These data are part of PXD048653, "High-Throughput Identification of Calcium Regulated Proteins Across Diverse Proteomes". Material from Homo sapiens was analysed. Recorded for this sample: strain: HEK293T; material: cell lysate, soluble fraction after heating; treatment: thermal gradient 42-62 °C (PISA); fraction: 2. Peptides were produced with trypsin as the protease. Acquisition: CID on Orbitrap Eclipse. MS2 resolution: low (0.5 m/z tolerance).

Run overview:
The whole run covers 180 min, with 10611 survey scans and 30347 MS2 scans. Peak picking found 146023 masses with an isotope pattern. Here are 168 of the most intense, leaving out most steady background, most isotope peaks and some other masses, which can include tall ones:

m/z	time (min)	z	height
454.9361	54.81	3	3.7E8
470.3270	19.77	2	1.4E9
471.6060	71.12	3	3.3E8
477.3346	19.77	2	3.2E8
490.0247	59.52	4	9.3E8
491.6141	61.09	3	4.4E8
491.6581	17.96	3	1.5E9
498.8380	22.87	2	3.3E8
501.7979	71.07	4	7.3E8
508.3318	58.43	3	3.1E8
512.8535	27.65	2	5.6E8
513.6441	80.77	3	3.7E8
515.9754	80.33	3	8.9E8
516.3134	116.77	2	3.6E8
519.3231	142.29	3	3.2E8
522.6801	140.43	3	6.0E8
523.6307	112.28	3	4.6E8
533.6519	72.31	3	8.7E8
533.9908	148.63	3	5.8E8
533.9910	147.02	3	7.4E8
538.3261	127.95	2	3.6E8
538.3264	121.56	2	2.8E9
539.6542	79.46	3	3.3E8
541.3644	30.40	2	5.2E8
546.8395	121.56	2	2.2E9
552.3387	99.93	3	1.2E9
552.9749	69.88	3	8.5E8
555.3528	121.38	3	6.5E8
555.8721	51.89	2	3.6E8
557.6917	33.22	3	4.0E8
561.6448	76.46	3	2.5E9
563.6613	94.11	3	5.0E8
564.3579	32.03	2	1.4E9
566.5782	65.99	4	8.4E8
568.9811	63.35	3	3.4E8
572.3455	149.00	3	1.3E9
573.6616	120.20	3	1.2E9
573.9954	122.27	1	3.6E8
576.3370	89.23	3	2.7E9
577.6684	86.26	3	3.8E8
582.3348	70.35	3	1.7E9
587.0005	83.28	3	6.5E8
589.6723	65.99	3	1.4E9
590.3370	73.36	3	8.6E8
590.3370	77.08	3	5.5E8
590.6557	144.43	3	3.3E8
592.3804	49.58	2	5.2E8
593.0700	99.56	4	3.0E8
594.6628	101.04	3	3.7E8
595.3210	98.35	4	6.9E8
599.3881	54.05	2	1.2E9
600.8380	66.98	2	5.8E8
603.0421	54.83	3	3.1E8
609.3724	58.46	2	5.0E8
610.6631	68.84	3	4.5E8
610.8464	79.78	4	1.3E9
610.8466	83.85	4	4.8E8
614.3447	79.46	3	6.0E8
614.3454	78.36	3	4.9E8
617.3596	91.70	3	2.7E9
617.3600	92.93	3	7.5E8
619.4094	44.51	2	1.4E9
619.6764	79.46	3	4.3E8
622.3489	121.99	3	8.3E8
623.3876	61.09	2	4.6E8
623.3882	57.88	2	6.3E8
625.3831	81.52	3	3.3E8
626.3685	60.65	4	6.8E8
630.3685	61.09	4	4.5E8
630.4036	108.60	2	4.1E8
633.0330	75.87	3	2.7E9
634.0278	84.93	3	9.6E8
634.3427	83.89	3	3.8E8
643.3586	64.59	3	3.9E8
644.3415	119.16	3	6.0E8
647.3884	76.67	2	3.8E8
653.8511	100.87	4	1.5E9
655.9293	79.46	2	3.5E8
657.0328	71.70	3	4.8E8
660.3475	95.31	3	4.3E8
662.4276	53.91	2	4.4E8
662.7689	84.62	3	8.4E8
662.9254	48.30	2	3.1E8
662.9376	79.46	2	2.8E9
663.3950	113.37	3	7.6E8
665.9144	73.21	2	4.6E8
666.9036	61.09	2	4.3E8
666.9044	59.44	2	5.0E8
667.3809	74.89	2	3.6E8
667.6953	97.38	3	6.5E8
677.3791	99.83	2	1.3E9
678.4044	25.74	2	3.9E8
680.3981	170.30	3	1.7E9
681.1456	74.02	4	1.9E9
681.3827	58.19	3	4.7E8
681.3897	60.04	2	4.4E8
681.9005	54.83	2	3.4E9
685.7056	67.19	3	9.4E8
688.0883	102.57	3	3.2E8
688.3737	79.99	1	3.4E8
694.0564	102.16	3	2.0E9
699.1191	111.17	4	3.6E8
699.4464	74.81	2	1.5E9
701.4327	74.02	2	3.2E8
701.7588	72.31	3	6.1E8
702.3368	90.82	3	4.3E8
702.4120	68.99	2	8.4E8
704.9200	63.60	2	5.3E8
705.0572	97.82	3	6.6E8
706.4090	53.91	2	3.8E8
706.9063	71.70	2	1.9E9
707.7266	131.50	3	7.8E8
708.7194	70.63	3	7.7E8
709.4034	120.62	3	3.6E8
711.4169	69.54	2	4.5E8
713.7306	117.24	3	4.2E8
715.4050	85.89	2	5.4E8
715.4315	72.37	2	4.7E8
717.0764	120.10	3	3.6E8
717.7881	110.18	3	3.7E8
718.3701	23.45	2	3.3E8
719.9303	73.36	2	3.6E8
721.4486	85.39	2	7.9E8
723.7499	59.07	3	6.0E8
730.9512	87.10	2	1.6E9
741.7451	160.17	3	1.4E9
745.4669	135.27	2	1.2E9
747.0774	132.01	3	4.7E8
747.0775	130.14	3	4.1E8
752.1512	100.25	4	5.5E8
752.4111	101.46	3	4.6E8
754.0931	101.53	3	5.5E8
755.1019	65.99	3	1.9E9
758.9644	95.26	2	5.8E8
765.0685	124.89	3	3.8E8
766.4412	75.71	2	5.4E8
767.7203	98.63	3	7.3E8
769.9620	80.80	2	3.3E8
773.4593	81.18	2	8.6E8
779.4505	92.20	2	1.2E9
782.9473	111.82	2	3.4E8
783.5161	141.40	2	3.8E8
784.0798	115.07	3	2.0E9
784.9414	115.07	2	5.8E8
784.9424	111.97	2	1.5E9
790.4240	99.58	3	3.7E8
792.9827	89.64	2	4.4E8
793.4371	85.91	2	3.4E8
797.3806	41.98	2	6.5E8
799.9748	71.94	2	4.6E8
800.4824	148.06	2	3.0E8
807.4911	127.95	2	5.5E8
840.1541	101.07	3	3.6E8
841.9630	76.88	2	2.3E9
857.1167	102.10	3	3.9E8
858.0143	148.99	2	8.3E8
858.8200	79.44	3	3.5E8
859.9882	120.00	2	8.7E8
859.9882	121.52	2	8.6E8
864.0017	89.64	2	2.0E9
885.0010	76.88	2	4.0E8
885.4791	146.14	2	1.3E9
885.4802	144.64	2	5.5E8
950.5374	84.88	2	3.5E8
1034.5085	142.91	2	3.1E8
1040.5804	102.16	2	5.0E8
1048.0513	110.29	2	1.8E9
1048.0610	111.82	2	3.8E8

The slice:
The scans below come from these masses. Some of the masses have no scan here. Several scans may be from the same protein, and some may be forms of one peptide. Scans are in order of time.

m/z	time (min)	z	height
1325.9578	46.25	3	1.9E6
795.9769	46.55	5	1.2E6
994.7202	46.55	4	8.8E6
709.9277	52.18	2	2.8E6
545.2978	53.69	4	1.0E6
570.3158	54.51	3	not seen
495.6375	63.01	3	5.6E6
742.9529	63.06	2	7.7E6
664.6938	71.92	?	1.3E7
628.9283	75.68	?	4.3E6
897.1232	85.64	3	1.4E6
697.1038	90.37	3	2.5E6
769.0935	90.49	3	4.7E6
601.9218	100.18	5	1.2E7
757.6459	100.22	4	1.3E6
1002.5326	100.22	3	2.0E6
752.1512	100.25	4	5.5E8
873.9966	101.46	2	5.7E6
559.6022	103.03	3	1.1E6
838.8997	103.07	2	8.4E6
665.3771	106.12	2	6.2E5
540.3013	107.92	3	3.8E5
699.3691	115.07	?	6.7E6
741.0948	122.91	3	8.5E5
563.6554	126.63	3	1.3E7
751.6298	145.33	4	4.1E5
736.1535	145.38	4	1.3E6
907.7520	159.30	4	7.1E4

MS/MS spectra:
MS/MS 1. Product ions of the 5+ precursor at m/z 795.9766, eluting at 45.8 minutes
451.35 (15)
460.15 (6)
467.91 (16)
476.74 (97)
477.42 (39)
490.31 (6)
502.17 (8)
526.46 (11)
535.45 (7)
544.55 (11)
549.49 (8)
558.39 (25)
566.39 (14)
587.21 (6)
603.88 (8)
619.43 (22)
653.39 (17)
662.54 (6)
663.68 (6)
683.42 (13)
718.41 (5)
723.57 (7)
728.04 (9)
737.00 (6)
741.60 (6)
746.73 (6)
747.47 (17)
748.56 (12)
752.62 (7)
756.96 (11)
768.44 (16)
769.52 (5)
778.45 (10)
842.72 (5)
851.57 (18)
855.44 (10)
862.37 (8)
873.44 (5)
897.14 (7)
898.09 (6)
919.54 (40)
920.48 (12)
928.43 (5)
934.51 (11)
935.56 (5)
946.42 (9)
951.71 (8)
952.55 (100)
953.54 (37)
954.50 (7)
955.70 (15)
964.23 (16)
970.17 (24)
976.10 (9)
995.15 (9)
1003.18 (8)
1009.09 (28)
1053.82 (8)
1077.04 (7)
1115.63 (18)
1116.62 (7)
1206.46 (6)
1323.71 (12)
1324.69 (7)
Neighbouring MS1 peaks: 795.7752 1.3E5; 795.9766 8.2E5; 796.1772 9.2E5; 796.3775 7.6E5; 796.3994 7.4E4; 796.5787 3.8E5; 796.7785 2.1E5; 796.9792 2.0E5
Match: (tmtpro)-NAEQN(deam)GPVDGQGDNPGPQAAEQGTDTAVPSDSDK(tmtpro), 0.85
Source protein: Heat shock 70 kDa protein 4 (HSPA4, P34932)
Explained peaks: [(451.35, "y1"), (476.74, "y6++"), (490.31, "b2"), (526.46, "y7++"), (566.39, "y2"), (619.43, "b3"), (653.39, "y3"), (747.47, "b4"), (768.44, "y4"), (769.52, "y4 isotope"), (851.57, "b14++"), (855.44, "y5"), (862.37, "b5"), (919.54, "b6"), (920.48, "b6 isotope"), (934.51, "y6-H2O"), (952.55, "y6"), (953.54, "y6 isotope"), (1115.63, "b8"), (1116.62, "b8 isotope")]

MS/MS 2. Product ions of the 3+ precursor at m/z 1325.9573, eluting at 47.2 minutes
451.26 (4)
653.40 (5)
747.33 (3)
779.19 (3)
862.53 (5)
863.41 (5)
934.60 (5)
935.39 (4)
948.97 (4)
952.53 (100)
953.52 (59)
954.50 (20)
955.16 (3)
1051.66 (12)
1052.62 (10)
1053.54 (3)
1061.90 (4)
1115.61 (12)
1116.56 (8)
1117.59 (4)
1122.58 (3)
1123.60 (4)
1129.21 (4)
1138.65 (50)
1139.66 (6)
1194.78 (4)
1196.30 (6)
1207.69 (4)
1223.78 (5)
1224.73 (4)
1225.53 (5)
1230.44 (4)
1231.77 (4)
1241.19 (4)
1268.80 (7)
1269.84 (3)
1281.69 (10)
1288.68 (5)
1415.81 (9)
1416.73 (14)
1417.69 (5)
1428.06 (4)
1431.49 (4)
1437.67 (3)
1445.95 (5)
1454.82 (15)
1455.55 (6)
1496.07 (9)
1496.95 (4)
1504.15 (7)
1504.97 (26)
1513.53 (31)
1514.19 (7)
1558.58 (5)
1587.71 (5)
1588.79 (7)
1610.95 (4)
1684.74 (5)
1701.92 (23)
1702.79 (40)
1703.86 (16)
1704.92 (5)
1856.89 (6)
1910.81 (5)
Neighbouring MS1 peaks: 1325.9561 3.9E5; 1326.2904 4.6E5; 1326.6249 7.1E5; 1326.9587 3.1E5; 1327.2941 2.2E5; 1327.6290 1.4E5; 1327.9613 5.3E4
Same neutral mass as scan 1, at another charge. Shared peaks include that scan's b5, b8, y3 and y6.
Match: (tmtpro)-NAEQN(deam)GPVDGQGDNPGPQAAEQGTDTAVPSDSDK(tmtpro), 0.85
Source protein: Heat shock 70 kDa protein 4 (HSPA4, P34932)
Explained peaks: [(653.40, "y3"), (862.53, "b5"), (934.60, "y6-H2O"), (952.53, "y6"), (953.52, "y6 isotope"), (1051.66, "y7"), (1115.61, "b8"), (1116.56, "b8 isotope"), (1122.58, "y8"), (1129.21, "y20-H2O++"), (1223.78, "y9"), (1224.73, "y9 isotope"), (1231.77, "b22-H2O++"), (1415.81, "b11"), (1431.49, "y26++"), (1454.82, "b12-H2O"), (1587.71, "b13"), (1684.74, "b14-NH3"), (1701.92, "b14")]

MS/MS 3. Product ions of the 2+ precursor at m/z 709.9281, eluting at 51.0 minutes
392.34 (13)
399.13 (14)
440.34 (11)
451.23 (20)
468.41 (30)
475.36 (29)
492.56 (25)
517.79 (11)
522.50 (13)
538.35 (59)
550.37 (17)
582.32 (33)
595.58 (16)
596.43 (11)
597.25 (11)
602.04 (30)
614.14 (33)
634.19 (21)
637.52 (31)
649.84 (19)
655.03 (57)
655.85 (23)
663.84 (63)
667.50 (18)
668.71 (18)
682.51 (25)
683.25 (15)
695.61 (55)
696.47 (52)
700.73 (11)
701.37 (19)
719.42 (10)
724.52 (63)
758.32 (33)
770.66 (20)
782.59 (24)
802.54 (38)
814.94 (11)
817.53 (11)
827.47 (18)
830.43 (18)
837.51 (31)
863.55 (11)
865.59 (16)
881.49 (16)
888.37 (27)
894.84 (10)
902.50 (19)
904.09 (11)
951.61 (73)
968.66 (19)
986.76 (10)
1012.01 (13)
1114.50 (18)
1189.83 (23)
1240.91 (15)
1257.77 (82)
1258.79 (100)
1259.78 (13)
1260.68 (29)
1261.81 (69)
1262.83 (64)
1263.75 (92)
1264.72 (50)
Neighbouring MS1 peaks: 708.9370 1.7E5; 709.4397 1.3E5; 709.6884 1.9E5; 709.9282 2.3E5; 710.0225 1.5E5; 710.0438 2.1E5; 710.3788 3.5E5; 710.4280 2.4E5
Match: (tmtpro)-YNSSLVK(tmtpro), 0.45
Source protein: Zinc finger protein 548 (ZNF548, Q8NEK5), if the peptide is right
Explained peaks: [(440.34, "a1"), (451.23, "y1"), (468.41, "b1"), (550.37, "y2"), (582.32, "b2"), (837.51, "y5"), (951.61, "y6"), (968.66, "b6")]

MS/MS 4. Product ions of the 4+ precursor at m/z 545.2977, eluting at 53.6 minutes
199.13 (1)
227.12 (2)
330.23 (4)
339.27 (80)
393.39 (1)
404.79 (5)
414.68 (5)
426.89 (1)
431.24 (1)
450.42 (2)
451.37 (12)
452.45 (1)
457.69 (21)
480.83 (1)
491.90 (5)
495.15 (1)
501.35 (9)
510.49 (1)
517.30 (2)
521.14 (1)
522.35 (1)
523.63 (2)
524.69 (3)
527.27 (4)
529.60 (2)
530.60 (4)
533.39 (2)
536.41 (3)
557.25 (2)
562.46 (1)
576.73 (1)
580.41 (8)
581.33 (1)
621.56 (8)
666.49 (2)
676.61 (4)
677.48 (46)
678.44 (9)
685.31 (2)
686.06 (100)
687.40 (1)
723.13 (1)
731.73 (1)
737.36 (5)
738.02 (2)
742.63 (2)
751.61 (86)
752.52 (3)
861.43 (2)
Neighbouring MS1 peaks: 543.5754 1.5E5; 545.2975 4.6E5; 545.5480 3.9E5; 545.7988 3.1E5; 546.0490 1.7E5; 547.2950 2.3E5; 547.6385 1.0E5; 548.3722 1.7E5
Match: (tmtpro)-DHQTITIQEMPEK(tmtpro), 0.99
Source protein: DNA replication licensing factor MCM3 (MCM3, P25205)
Explained peaks: [(339.27, "y3++"), (404.79, "y4++"), (451.37, "y1"), (452.45, "y1 isotope"), (491.90, "b6-H2O++"), (533.39, "y6++"), (580.41, "y2"), (581.33, "y2 isotope"), (621.56, "b8++"), (677.48, "y3"), (678.44, "y3 isotope"), (686.06, "b9++"), (751.61, "b10++")]

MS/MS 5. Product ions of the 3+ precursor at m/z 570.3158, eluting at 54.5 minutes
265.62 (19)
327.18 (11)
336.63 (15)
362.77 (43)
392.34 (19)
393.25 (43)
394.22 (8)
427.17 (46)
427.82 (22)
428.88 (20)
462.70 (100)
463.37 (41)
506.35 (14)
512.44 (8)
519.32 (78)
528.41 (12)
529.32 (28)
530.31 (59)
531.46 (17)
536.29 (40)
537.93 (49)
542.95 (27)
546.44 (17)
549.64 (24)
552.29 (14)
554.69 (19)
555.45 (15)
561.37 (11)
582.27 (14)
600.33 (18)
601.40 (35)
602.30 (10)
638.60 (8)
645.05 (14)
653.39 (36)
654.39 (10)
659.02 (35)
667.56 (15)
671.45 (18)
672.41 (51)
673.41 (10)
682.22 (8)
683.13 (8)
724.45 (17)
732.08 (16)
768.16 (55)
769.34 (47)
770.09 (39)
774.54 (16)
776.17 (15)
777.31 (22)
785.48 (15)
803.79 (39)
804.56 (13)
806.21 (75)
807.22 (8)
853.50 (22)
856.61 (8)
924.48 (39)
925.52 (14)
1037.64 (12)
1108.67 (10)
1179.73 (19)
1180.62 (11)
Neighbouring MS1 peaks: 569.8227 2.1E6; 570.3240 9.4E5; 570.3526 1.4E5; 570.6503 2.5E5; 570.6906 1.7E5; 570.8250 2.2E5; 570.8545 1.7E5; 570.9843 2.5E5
Match: (tmtpro)-VHLEAVARHGC(cam)R, 0.98
Source protein: E3 ubiquitin-protein ligase TRIM65 (TRIM65, Q6PJ69)
Explained peaks: [(392.34, "y3 or b4++"), (427.82, "b5++"), (528.41, "y9++"), (529.32, "y4"), (653.39, "y11++"), (768.16, "b11++")]

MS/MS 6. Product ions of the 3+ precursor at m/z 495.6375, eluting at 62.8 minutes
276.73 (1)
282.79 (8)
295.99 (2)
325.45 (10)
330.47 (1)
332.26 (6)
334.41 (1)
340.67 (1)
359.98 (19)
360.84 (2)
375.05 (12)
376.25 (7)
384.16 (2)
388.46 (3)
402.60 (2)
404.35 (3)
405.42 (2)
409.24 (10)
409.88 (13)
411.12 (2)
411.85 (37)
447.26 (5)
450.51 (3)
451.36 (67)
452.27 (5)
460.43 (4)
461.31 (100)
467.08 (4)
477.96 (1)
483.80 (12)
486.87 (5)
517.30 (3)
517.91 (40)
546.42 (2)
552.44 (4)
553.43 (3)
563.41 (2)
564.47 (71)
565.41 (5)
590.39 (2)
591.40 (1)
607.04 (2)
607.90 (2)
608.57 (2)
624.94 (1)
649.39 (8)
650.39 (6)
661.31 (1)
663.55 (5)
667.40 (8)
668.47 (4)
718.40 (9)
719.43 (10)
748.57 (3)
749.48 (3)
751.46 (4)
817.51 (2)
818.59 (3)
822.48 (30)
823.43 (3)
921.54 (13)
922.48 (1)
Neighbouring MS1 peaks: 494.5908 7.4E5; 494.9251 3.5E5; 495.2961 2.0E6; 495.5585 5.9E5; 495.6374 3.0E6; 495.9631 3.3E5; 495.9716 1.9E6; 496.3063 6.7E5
Match: (tmtpro)-M(ox)LDAAVIK(tmtpro), 0.99
Source protein: Serrate RNA effector molecule homolog (SRRT, Q9BXP5)
Explained peaks: [(282.79, "y2++"), (332.26, "y3++"), (411.85, "b5++"), (451.36, "y1"), (564.47, "y2"), (663.55, "y3"), (751.46, "b4"), (822.48, "b5"), (823.43, "b5 isotope"), (921.54, "b6"), (922.48, "b6 isotope")]

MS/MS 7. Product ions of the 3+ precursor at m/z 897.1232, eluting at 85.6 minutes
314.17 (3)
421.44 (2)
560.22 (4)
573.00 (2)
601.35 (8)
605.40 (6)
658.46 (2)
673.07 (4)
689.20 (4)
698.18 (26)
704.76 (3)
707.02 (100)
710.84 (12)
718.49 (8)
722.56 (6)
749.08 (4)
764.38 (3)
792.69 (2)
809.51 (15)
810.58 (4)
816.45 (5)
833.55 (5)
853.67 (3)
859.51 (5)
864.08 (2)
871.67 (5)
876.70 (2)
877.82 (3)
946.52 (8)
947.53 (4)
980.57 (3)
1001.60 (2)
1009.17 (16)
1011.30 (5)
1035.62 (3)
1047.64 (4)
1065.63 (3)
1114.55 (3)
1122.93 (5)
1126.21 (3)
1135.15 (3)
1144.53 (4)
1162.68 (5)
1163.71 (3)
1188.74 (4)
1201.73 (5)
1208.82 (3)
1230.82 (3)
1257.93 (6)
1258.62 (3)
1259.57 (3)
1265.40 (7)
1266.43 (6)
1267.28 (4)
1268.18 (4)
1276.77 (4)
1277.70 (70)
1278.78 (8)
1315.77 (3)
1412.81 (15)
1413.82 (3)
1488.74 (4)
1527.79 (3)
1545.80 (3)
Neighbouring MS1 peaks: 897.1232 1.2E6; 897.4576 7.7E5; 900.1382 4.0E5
Match: (ac)-AEAMDLGK(tmtpro)DPNGPTHSSTLFVR, 0.99
Source protein: Telomeric repeat-binding factor 2-interacting protein 1 (TERF2IP, Q9NYB0)
Explained peaks: [(314.17, "b3"), (421.44, "y3"), (560.22, "b5"), (601.35, "y11++"), (658.46, "y12++"), (698.18, "y13-H2O++"), (707.02, "y13++"), (710.84, "y17+++"), (722.56, "y6"), (809.51, "y7"), (810.58, "y7 isotope"), (946.52, "y8"), (947.53, "y8 isotope"), (980.57, "y15++"), (1009.17, "y16++"), (1047.64, "y9"), (1065.63, "y17++"), (1135.15, "b19++"), (1162.68, "b8"), (1163.71, "b8 isotope"), (1188.74, "y19++"), (1201.73, "y11"), (1208.82, "b20++"), (1277.70, "b9"), (1278.78, "b9 isotope"), (1315.77, "y12"), (1412.81, "y13"), (1413.82, "y13 isotope"), (1488.74, "b11"), (1545.80, "b12")]

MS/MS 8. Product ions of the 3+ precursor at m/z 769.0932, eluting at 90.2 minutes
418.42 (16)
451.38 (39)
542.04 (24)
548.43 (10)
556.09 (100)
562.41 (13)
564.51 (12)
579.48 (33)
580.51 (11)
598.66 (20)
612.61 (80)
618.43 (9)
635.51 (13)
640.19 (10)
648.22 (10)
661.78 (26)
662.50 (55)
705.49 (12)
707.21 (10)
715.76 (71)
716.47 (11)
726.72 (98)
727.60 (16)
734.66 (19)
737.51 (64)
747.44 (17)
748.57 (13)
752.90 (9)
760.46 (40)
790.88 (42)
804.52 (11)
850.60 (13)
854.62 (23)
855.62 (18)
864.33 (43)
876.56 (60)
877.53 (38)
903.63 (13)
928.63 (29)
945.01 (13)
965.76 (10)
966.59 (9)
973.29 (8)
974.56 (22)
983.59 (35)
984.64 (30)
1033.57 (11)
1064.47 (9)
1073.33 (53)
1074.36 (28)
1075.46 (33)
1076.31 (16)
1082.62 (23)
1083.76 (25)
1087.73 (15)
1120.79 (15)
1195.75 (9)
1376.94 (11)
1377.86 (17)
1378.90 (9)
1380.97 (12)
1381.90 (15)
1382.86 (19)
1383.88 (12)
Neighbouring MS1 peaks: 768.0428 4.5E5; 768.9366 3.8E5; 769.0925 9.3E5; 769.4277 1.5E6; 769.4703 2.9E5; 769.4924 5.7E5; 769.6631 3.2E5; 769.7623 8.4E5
Match: (tmtpro)-LAEEEPHLVEQFQK(tmtpro), 0.99
Source protein: Peroxisomal biogenesis factor 19 (PEX19, P40855)
Explained peaks: [(418.42, "b1"), (451.38, "y1"), (542.04, "y6++"), (556.09, "b7++"), (562.41, "y2-NH3"), (579.48, "y2"), (580.51, "y2 isotope"), (598.66, "y7++"), (612.61, "b8++"), (618.43, "b3"), (715.76, "y9++"), (726.72, "b10++"), (747.44, "b4"), (790.88, "b11++"), (854.62, "y4"), (864.33, "b12++"), (876.56, "b5"), (877.53, "b5 isotope"), (983.59, "y5"), (1082.62, "y6"), (1195.75, "y7")]

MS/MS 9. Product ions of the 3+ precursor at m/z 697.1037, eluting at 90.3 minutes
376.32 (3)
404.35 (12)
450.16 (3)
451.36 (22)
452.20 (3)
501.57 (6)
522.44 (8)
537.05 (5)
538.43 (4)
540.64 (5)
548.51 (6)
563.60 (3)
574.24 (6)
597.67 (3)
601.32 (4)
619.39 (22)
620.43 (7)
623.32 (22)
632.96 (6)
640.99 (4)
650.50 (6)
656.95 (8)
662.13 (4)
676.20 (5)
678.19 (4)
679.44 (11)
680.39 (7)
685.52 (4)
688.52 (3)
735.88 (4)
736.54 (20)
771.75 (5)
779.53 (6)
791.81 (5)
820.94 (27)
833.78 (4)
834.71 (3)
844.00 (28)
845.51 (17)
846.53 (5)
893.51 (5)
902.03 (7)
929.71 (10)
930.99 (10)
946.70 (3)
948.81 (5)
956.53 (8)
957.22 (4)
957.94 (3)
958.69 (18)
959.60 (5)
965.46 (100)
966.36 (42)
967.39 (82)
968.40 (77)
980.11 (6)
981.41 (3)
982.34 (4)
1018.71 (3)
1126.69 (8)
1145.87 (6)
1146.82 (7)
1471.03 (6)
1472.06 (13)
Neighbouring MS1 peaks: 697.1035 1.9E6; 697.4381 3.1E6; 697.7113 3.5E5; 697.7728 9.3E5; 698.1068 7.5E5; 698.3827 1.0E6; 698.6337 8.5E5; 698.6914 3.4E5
Match: (tmtpro)-VSQPEVGAAIK(tmtpro)IIR, 0.99
Source protein: Telomeric repeat-binding factor 2-interacting protein 1 (TERF2IP, Q9NYB0)
Explained peaks: [(376.32, "a1"), (404.35, "b1"), (601.32, "b3-H2O"), (619.39, "b3"), (620.43, "b3 isotope"), (623.32, "y9++"), (833.78, "y4"), (844.00, "y13++"), (845.51, "b5"), (846.53, "b5 isotope"), (929.71, "y5-NH3"), (946.70, "y5"), (1126.69, "b9-NH3"), (1145.87, "y8"), (1471.03, "y11")]

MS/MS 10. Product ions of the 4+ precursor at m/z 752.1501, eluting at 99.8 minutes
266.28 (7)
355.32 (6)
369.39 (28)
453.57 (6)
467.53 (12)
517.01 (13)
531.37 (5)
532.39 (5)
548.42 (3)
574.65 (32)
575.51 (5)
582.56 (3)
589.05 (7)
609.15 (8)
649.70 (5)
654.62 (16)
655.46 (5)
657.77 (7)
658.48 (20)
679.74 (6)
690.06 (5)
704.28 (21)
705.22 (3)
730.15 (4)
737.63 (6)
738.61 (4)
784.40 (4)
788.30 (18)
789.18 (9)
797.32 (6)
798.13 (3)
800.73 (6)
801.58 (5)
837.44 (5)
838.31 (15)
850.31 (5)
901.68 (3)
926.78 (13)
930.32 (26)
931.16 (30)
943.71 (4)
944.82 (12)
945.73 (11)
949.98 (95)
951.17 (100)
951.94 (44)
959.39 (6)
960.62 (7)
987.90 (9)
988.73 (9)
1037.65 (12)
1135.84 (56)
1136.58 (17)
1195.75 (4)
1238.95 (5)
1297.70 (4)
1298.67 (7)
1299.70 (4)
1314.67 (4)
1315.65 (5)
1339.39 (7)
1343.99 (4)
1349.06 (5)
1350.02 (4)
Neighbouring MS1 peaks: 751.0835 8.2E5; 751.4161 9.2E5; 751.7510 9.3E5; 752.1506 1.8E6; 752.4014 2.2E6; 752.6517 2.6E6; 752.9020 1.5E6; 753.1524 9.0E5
Match: (tmtpro)-K(tmtpro)PVVDC(cam)VVSVPC(cam)FYTDAERR, 0.99
Source protein: Heat shock 70 kDa protein 4 (HSPA4, P34932)
Explained peaks: [(266.28, "y4++"), (369.39, "b1++"), (467.53, "b3++"), (517.01, "b4++"), (531.37, "y4"), (574.65, "b5++"), (609.15, "y9++"), (654.62, "b6++"), (657.77, "y10++"), (704.28, "b7++"), (737.63, "b1"), (930.32, "y15++"), (944.82, "b19+++"), (987.90, "y16++"), (1314.67, "y10")]

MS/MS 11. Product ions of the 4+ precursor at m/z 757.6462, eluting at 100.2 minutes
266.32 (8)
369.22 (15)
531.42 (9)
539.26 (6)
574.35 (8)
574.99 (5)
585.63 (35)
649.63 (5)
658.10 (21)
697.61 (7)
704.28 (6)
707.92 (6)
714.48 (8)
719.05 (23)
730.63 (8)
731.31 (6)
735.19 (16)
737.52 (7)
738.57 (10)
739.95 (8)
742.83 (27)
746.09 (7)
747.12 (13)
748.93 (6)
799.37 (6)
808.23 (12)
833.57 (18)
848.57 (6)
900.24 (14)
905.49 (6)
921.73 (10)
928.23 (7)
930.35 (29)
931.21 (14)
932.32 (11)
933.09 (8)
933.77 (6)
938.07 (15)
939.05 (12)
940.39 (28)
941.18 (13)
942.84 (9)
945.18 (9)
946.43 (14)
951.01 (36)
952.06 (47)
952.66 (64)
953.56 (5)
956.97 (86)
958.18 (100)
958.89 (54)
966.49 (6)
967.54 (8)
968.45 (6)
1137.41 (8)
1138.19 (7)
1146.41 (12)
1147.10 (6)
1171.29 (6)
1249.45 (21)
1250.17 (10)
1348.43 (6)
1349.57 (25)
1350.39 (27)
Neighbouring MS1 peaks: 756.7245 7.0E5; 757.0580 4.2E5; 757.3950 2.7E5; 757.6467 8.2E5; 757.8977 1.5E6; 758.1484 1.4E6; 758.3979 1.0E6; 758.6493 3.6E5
Against scan 10, this peptide measures about 21.98 Da heavier. Shared peaks include that scan's b1, b1++, y4, y4++, y10++ and y15++. Shifted by that mass, divided by the ion's charge: scan 10's b5++ to 585.63, b19+++ to 952.06.
Match: (tmtpro)-K(tmtpro)PVVDC(cam)VVSVPC(cam)FYTDAERR with a sodium ion in place of a proton (+21.982 Da) (unlocalised), 0.90
Source protein: Heat shock 70 kDa protein 4 (HSPA4, P34932)
Explained peaks: [(266.32, "y4++"), (369.22, "b1++"), (531.42, "y4"), (585.63, "b5++"), (658.10, "y10++"), (737.52, "b1"), (747.12, "y6"), (808.23, "b9++"), (848.57, "b10-H2O++"), (905.49, "a3"), (930.35, "y15++"), (933.77, "b3"), (952.06, "b19+++"), (1146.41, "y19++"), (1249.45, "b16++"), (1349.57, "b18++")]

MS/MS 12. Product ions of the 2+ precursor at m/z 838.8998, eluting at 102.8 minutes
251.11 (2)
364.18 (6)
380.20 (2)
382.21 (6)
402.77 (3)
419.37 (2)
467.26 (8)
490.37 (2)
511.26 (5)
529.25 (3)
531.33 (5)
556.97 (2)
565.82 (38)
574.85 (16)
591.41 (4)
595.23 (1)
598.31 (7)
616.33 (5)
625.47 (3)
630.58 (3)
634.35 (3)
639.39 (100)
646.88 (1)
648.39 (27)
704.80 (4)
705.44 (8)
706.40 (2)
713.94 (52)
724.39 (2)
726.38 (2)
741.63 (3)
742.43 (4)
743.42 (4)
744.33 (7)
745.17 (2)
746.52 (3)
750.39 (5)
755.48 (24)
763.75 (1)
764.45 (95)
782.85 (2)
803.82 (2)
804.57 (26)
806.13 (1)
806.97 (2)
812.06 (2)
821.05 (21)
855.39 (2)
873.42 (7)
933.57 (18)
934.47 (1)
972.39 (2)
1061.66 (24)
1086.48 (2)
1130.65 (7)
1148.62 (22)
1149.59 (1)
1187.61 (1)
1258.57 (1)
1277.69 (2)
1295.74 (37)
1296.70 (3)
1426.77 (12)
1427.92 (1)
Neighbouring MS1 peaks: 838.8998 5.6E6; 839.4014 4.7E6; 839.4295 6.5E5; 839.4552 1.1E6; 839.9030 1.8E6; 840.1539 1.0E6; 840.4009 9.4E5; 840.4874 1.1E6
Match: (tmtpro)-NATNVEQSFMTM, 0.99
Source protein: Ras-related protein Rab-1A (RAB1A, P62820)
Explained peaks: [(251.11, "y2"), (364.18, "y3-H2O"), (382.21, "y3"), (419.37, "b1"), (490.37, "b2"), (511.26, "y4-H2O"), (529.25, "y4"), (591.41, "b3"), (598.31, "y5-H2O"), (616.33, "y5"), (705.44, "b4"), (706.40, "b4 isotope"), (726.38, "y6-H2O"), (744.33, "y6"), (745.17, "y6 isotope"), (804.57, "b5"), (855.39, "y7-H2O"), (873.42, "y7"), (933.57, "b6"), (934.47, "b6 isotope"), (972.39, "y8"), (1061.66, "b7"), (1130.65, "b8-H2O"), (1148.62, "b8"), (1149.59, "b8 isotope"), (1277.69, "b9-H2O"), (1295.74, "b9"), (1296.70, "b9 isotope"), (1426.77, "b10"), (1427.92, "b10 isotope")]

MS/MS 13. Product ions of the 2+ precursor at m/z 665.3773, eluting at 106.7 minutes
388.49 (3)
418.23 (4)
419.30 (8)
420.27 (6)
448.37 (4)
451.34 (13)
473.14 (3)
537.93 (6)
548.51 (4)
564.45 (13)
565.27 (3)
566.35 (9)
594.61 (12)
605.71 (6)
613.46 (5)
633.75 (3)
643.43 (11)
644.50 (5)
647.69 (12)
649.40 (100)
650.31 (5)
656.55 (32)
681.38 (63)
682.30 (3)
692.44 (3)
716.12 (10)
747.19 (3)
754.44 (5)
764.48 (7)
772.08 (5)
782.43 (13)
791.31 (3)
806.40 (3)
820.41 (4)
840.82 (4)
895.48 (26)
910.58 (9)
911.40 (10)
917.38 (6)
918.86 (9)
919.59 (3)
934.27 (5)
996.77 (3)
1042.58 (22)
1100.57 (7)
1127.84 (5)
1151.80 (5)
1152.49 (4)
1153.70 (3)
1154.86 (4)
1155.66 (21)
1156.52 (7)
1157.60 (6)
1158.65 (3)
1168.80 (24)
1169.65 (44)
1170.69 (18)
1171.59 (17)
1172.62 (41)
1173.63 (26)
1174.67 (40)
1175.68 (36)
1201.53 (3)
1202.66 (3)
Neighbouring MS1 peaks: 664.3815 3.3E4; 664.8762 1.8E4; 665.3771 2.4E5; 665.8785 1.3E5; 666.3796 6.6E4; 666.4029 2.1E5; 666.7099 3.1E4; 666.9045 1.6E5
Match: (tmtpro)-NFDTIFLR, 0.99
Source protein: AFG1-like ATPase (AFG1L, Q8WV93)
Explained peaks: [(418.23, "y3-NH3"), (419.30, "b1"), (566.35, "b2"), (649.40, "y5"), (650.31, "y5 isotope"), (656.55, "parent-H2O++"), (681.38, "b3"), (682.30, "b3 isotope"), (754.44, "a4"), (782.43, "b4"), (895.48, "b5"), (911.40, "y7"), (1042.58, "b6"), (1155.66, "b7"), (1156.52, "b7 isotope")]

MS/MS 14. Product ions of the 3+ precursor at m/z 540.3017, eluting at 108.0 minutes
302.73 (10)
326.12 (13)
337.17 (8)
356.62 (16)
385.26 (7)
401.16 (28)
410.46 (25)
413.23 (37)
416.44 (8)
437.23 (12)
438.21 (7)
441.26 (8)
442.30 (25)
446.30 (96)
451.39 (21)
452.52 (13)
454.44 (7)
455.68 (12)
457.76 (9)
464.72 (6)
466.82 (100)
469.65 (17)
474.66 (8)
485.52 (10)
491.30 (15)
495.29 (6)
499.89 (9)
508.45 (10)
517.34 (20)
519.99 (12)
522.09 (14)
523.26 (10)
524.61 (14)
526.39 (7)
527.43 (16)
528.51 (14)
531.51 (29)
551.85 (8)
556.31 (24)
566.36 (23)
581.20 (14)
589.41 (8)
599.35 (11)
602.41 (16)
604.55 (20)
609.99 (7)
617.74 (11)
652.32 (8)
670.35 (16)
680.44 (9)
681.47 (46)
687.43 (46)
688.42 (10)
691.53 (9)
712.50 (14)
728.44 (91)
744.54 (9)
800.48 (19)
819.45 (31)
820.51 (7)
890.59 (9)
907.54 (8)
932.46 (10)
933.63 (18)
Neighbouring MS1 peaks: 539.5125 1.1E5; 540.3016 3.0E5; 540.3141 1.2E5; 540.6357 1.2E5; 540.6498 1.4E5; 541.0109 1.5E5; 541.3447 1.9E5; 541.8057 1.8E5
Match: (tmtpro)-DALSQLMNGPIR, 0.99
Source protein: Retinoid-inducible serine carboxypeptidase (SCPEP1, Q9HB40)
Explained peaks: [(385.26, "y3"), (442.30, "y4"), (464.72, "y8++"), (466.82, "b6++"), (491.30, "b2"), (508.45, "y9++"), (556.31, "y5"), (589.41, "b8++"), (687.43, "y6"), (688.42, "y6 isotope"), (800.48, "y7"), (819.45, "b5"), (820.51, "b5 isotope")]

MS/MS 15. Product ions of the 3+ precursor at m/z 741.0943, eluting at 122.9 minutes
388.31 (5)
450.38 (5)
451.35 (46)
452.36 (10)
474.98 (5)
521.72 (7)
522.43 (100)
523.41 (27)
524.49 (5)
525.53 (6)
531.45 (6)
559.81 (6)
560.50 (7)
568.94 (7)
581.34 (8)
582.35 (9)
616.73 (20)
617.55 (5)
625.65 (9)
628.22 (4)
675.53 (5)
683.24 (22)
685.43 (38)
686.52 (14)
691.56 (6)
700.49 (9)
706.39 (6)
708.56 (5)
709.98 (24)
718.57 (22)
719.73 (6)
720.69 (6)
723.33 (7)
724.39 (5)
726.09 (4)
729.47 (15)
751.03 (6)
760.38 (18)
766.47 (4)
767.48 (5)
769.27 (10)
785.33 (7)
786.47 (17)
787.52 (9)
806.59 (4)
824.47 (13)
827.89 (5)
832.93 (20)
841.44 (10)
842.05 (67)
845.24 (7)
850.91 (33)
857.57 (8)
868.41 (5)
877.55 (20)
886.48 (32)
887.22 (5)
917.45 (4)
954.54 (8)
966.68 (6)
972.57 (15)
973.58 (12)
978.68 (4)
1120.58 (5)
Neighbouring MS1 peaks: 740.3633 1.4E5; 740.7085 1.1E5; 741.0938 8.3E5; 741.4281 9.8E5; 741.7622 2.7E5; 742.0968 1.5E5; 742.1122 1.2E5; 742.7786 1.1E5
Match: ALK(tmtpro)DFVASIDATYAK(tmtpro), 0.99
Source protein: DNA replication licensing factor MCM3 (MCM3, P25205)
Explained peaks: [(451.35, "y1"), (452.36, "y1 isotope"), (522.43, "y2"), (523.41, "y2 isotope"), (525.53, "b7++"), (568.94, "b8++"), (625.65, "b9++"), (683.24, "b10++"), (685.43, "y3"), (686.52, "y3 isotope"), (718.57, "b11++"), (769.27, "b12++"), (786.47, "y4"), (787.52, "y4 isotope"), (841.44, "b13-H2O++"), (850.91, "b13++"), (857.57, "y5"), (886.48, "b14++"), (954.54, "y6-H2O"), (972.57, "y6"), (978.68, "b6")]

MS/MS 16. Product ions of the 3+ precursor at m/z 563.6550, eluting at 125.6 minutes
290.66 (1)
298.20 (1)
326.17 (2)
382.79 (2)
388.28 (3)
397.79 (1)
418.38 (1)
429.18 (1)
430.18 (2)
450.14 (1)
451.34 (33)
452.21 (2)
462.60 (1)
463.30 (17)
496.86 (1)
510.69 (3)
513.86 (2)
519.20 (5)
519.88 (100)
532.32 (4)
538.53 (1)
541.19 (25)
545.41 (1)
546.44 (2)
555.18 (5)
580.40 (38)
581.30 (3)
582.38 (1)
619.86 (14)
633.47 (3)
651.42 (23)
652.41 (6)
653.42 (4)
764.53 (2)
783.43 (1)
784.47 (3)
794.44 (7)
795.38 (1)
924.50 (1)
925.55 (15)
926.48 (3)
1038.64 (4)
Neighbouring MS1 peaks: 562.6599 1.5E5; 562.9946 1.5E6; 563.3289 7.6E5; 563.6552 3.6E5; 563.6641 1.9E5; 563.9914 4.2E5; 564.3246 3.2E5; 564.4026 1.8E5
Match: (tmtpro)-FVLTC(cam)PSEK(tmtpro), 0.95
Source protein: Arf-GAP with dual PH domain-containing protein 2 (ADAP2, Q9NPF8)
Explained peaks: [(382.79, "y4++"), (451.34, "y1"), (555.18, "b7++"), (580.40, "y2"), (581.30, "y2 isotope"), (925.55, "b5"), (926.48, "b5 isotope")]

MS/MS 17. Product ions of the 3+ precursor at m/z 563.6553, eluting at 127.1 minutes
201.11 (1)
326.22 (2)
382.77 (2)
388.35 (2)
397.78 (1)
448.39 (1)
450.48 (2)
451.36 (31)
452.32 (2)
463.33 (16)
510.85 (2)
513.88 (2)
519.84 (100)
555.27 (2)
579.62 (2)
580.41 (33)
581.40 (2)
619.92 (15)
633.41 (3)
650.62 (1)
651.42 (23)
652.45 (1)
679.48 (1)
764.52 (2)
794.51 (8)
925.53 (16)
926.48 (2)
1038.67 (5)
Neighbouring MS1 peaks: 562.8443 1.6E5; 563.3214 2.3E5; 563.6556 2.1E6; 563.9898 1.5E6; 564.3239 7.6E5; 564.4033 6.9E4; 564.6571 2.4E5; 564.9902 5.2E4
Same precursor as scan 16, but 2 min later. The peaks in common include that scan's b5, b7++, y1, y2 and y4++.
Match: (tmtpro)-FVLTC(cam)PSEK(tmtpro), 0.98
Source protein: Arf-GAP with dual PH domain-containing protein 2 (ADAP2, Q9NPF8)
Explained peaks: [(382.77, "y4++"), (451.36, "y1"), (555.27, "b7++"), (580.41, "y2"), (581.40, "y2 isotope"), (764.52, "y4"), (925.53, "b5"), (926.48, "b5 isotope")]

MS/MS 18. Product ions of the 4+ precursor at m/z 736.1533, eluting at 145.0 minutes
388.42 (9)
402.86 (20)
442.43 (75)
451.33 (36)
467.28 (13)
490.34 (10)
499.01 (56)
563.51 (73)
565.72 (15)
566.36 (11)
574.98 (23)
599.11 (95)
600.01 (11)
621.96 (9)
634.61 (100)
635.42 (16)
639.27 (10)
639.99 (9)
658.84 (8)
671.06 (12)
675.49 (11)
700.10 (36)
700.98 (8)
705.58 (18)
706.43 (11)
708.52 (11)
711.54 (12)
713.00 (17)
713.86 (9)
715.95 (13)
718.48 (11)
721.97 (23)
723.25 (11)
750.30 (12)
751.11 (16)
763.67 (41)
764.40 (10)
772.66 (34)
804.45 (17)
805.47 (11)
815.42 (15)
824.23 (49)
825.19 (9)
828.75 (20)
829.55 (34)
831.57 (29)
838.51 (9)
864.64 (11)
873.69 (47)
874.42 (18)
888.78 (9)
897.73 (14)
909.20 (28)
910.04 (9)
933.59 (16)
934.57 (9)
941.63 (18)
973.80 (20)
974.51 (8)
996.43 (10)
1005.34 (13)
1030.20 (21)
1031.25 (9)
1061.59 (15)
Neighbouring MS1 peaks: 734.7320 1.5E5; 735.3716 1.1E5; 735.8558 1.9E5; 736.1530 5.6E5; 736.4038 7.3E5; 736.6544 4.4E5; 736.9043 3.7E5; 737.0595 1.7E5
Against scan 12, this peptide measures about 1264.80 Da heavier. Shared peaks include that scan's b2, b5, b6 and b7.
Match: (tmtpro)-NATNVEQSFM(ox)TMAAEIK(tmtpro)K(tmtpro), 0.90 / (tmtpro)-NATNVEQSFMTM(ox)AAEIK(tmtpro)K(tmtpro), 0.10
Too few site-determining ions to place the modification firmly.
Source protein: Ras-related protein Rab-1A (RAB1A, P62820)
Explained peaks (top candidate): [(442.43, "y2++"), (451.33, "y1"), (490.34, "b2"), (499.01, "y3++"), (563.51, "y4++ or a3"), (599.11, "y5++ or y10+++"), (634.61, "y6++"), (700.10, "y7++"), (721.97, "b10++"), (763.67, "b11-H2O++"), (772.66, "b11++"), (804.45, "b5"), (805.47, "b5 isotope"), (824.23, "y9++"), (873.69, "b13++"), (897.73, "y10++"), (909.20, "b14++"), (933.59, "b6"), (934.57, "b6 isotope"), (973.80, "b15++"), (1005.34, "y12++"), (1030.20, "b16++"), (1061.59, "b7")]

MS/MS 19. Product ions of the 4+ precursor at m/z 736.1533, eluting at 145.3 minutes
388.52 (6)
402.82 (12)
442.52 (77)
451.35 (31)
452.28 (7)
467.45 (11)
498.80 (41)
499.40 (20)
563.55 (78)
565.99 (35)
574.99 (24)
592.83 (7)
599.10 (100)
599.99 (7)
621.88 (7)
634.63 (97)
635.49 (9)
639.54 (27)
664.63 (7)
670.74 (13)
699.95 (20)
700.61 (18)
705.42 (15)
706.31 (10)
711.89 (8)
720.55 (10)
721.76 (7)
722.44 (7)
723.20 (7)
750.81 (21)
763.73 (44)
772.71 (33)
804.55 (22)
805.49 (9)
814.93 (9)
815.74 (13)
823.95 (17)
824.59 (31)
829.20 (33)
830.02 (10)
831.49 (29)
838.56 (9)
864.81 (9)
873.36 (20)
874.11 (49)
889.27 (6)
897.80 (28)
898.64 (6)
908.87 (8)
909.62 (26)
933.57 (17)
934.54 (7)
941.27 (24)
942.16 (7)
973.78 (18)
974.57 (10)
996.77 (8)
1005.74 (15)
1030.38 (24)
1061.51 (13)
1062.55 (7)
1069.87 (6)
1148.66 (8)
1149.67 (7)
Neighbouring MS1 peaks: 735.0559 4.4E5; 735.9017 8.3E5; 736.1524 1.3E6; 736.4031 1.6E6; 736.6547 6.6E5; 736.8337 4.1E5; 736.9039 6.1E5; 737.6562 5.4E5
Same precursor as scan 18 and at about the same time. Recurring here: that scan's b16++, y1, y2++, y3++, y6++, y7++, y9++ and y10++.
Match: (tmtpro)-NATNVEQSFM(ox)TMAAEIK(tmtpro)K(tmtpro), 0.99
Source protein: Ras-related protein Rab-1A (RAB1A, P62820)
Explained peaks: [(442.52, "y2++"), (451.35, "y1"), (452.28, "y1 isotope"), (498.80, "y3++"), (563.55, "y4++ or a3"), (599.10, "y5++ or y10+++"), (634.63, "y6++"), (639.54, "b9-H2O++"), (699.95, "y7++"), (705.42, "b4"), (772.71, "b11++"), (804.55, "b5"), (805.49, "b5 isotope"), (823.95, "y9++"), (829.20, "b12-H2O++"), (873.36, "b13++"), (897.80, "y10++"), (908.87, "b14++"), (933.57, "b6"), (934.54, "b6 isotope"), (941.27, "y11++"), (973.78, "b15++"), (996.77, "y3"), (1030.38, "b16++"), (1061.51, "b7"), (1062.55, "b7 isotope"), (1069.87, "y13++"), (1148.66, "b8"), (1149.67, "b8 isotope")]

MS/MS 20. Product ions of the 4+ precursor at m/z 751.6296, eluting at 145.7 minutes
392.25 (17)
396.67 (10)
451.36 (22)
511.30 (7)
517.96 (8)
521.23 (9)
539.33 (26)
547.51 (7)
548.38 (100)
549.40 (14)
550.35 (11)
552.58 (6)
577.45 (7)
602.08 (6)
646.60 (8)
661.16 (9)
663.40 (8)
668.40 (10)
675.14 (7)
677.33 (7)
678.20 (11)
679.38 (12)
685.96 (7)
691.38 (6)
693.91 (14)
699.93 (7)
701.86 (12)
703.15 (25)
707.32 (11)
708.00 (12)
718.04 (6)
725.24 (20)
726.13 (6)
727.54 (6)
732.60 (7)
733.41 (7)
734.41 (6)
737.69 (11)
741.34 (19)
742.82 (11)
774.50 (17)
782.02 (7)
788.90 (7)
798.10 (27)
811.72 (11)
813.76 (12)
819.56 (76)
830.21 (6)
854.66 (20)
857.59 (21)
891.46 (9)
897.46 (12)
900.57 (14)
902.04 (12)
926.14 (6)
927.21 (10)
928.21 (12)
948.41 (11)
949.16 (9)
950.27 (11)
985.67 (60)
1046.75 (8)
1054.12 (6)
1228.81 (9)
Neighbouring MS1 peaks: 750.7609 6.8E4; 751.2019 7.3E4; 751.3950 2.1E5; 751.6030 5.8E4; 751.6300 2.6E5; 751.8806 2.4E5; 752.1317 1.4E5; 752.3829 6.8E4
Match: (tmtpro)-SREDMTEAEQIIFDHFSDPK(tmtpro), 0.99
Source protein: Proteasome activator complex subunit 4 (PSME4, Q14997)
Explained peaks: [(392.25, "b1"), (396.67, "b4++"), (451.36, "y1"), (517.96, "y6++"), (548.38, "y2 or b2"), (577.45, "b7++"), (663.40, "y3"), (741.34, "b10++"), (774.50, "b4-H2O"), (788.90, "b11-H2O++"), (798.10, "b11++"), (819.56, "y18+++ or b18+++"), (854.66, "b12++"), (897.46, "y5"), (926.14, "y13++"), (928.21, "b13++"), (985.67, "b14++"), (1054.12, "b15++"), (1228.81, "y18++ or b18++")]

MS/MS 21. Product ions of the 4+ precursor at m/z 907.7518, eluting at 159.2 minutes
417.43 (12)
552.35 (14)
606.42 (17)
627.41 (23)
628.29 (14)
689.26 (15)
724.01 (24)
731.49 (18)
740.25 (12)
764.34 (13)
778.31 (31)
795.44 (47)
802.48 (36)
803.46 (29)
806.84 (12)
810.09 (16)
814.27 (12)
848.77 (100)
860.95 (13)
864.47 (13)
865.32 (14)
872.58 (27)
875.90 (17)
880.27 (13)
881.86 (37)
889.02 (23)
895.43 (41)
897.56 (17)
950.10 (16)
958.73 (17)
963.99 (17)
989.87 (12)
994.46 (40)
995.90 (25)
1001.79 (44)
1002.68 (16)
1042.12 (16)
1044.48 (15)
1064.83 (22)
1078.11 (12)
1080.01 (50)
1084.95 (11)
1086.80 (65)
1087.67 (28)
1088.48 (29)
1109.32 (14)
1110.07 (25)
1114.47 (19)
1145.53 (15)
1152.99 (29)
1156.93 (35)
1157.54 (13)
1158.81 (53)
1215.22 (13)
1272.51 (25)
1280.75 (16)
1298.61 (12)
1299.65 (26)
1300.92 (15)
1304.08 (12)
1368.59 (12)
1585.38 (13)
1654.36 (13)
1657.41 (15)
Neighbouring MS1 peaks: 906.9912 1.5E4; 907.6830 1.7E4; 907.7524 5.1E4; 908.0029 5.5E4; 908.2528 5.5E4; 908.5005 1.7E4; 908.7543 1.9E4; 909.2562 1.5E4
Match: not identified

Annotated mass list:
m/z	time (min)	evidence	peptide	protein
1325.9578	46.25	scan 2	(tmtpro)-NAEQN(deam)GPVDGQGDNPGPQAAEQGTDTAVPSDSDK(tmtpro)	HSPA4
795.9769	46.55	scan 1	(tmtpro)-NAEQN(deam)GPVDGQGDNPGPQAAEQGTDTAVPSDSDK(tmtpro)	HSPA4
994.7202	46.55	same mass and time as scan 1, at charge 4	(tmtpro)-NAEQN(deam)GPVDGQGDNPGPQAAEQGTDTAVPSDSDK(tmtpro)	HSPA4
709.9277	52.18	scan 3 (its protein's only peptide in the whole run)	(tmtpro)-YNSSLVK(tmtpro) (only a guess)	ZNF548, if the peptide is right (rests on one peptide)
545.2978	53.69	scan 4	(tmtpro)-DHQTITIQEMPEK(tmtpro)	MCM3
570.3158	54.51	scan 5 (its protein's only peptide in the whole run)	(tmtpro)-VHLEAVARHGC(cam)R	TRIM65 (rests on one peptide)
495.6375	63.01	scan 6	(tmtpro)-M(ox)LDAAVIK(tmtpro)	SRRT
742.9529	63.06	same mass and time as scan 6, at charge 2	(tmtpro)-M(ox)LDAAVIK(tmtpro)	SRRT
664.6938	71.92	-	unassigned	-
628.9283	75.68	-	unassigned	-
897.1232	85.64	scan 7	(ac)-AEAMDLGK(tmtpro)DPNGPTHSSTLFVR	TERF2IP
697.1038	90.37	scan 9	(tmtpro)-VSQPEVGAAIK(tmtpro)IIR	TERF2IP
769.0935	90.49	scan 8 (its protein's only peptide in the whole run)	(tmtpro)-LAEEEPHLVEQFQK(tmtpro)	PEX19 (rests on one peptide)
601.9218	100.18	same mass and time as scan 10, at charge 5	(tmtpro)-K(tmtpro)PVVDC(cam)VVSVPC(cam)FYTDAERR	HSPA4
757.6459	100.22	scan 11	(tmtpro)-K(tmtpro)PVVDC(cam)VVSVPC(cam)FYTDAERR, carrying a sodium ion in place of a proton (+21.982 Da) at an undetermined site	HSPA4
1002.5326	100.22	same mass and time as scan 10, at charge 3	(tmtpro)-K(tmtpro)PVVDC(cam)VVSVPC(cam)FYTDAERR	HSPA4
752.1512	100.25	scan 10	(tmtpro)-K(tmtpro)PVVDC(cam)VVSVPC(cam)FYTDAERR	HSPA4
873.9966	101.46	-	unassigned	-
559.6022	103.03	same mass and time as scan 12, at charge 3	(tmtpro)-NATNVEQSFMTM	RAB1A
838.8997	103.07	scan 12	(tmtpro)-NATNVEQSFMTM	RAB1A
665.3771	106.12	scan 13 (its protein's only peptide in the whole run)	(tmtpro)-NFDTIFLR	AFG1L (rests on one peptide)
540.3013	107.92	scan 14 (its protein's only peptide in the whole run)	(tmtpro)-DALSQLMNGPIR	SCPEP1 (rests on one peptide)
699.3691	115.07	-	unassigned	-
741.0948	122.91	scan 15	ALK(tmtpro)DFVASIDATYAK(tmtpro)	MCM3
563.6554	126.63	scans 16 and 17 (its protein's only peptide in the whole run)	(tmtpro)-FVLTC(cam)PSEK(tmtpro)	ADAP2 (rests on one peptide)
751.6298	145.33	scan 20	(tmtpro)-SREDMTEAEQIIFDHFSDPK(tmtpro)	PSME4
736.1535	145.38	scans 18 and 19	(tmtpro)-NATNVEQSFM(ox)TMAAEIK(tmtpro)K(tmtpro)	RAB1A
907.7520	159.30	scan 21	unassigned	-

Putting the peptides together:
- Scans 1, 2, 10 and 11: 2 peptides of Heat shock 70 kDa protein 4 (HSPA4, P34932). These scans cover residues 135-154 and 799-832 of its 840 residues.
- Scans 4 and 15: 2 peptides of DNA replication licensing factor MCM3 (MCM3, P25205). These scans cover residues 79-93 and 195-207 of its 808 residues.
- Scans 7 and 9: 2 peptides of Telomeric repeat-binding factor 2-interacting protein 1 (TERF2IP, Q9NYB0). These scans cover residues 2-23 and 306-319 of its 399 residues.
- Scans 12, 18 and 19: 2 peptides of Ras-related protein Rab-1A (RAB1A, P62820). These scans cover residues 157-174 of its 205 residues.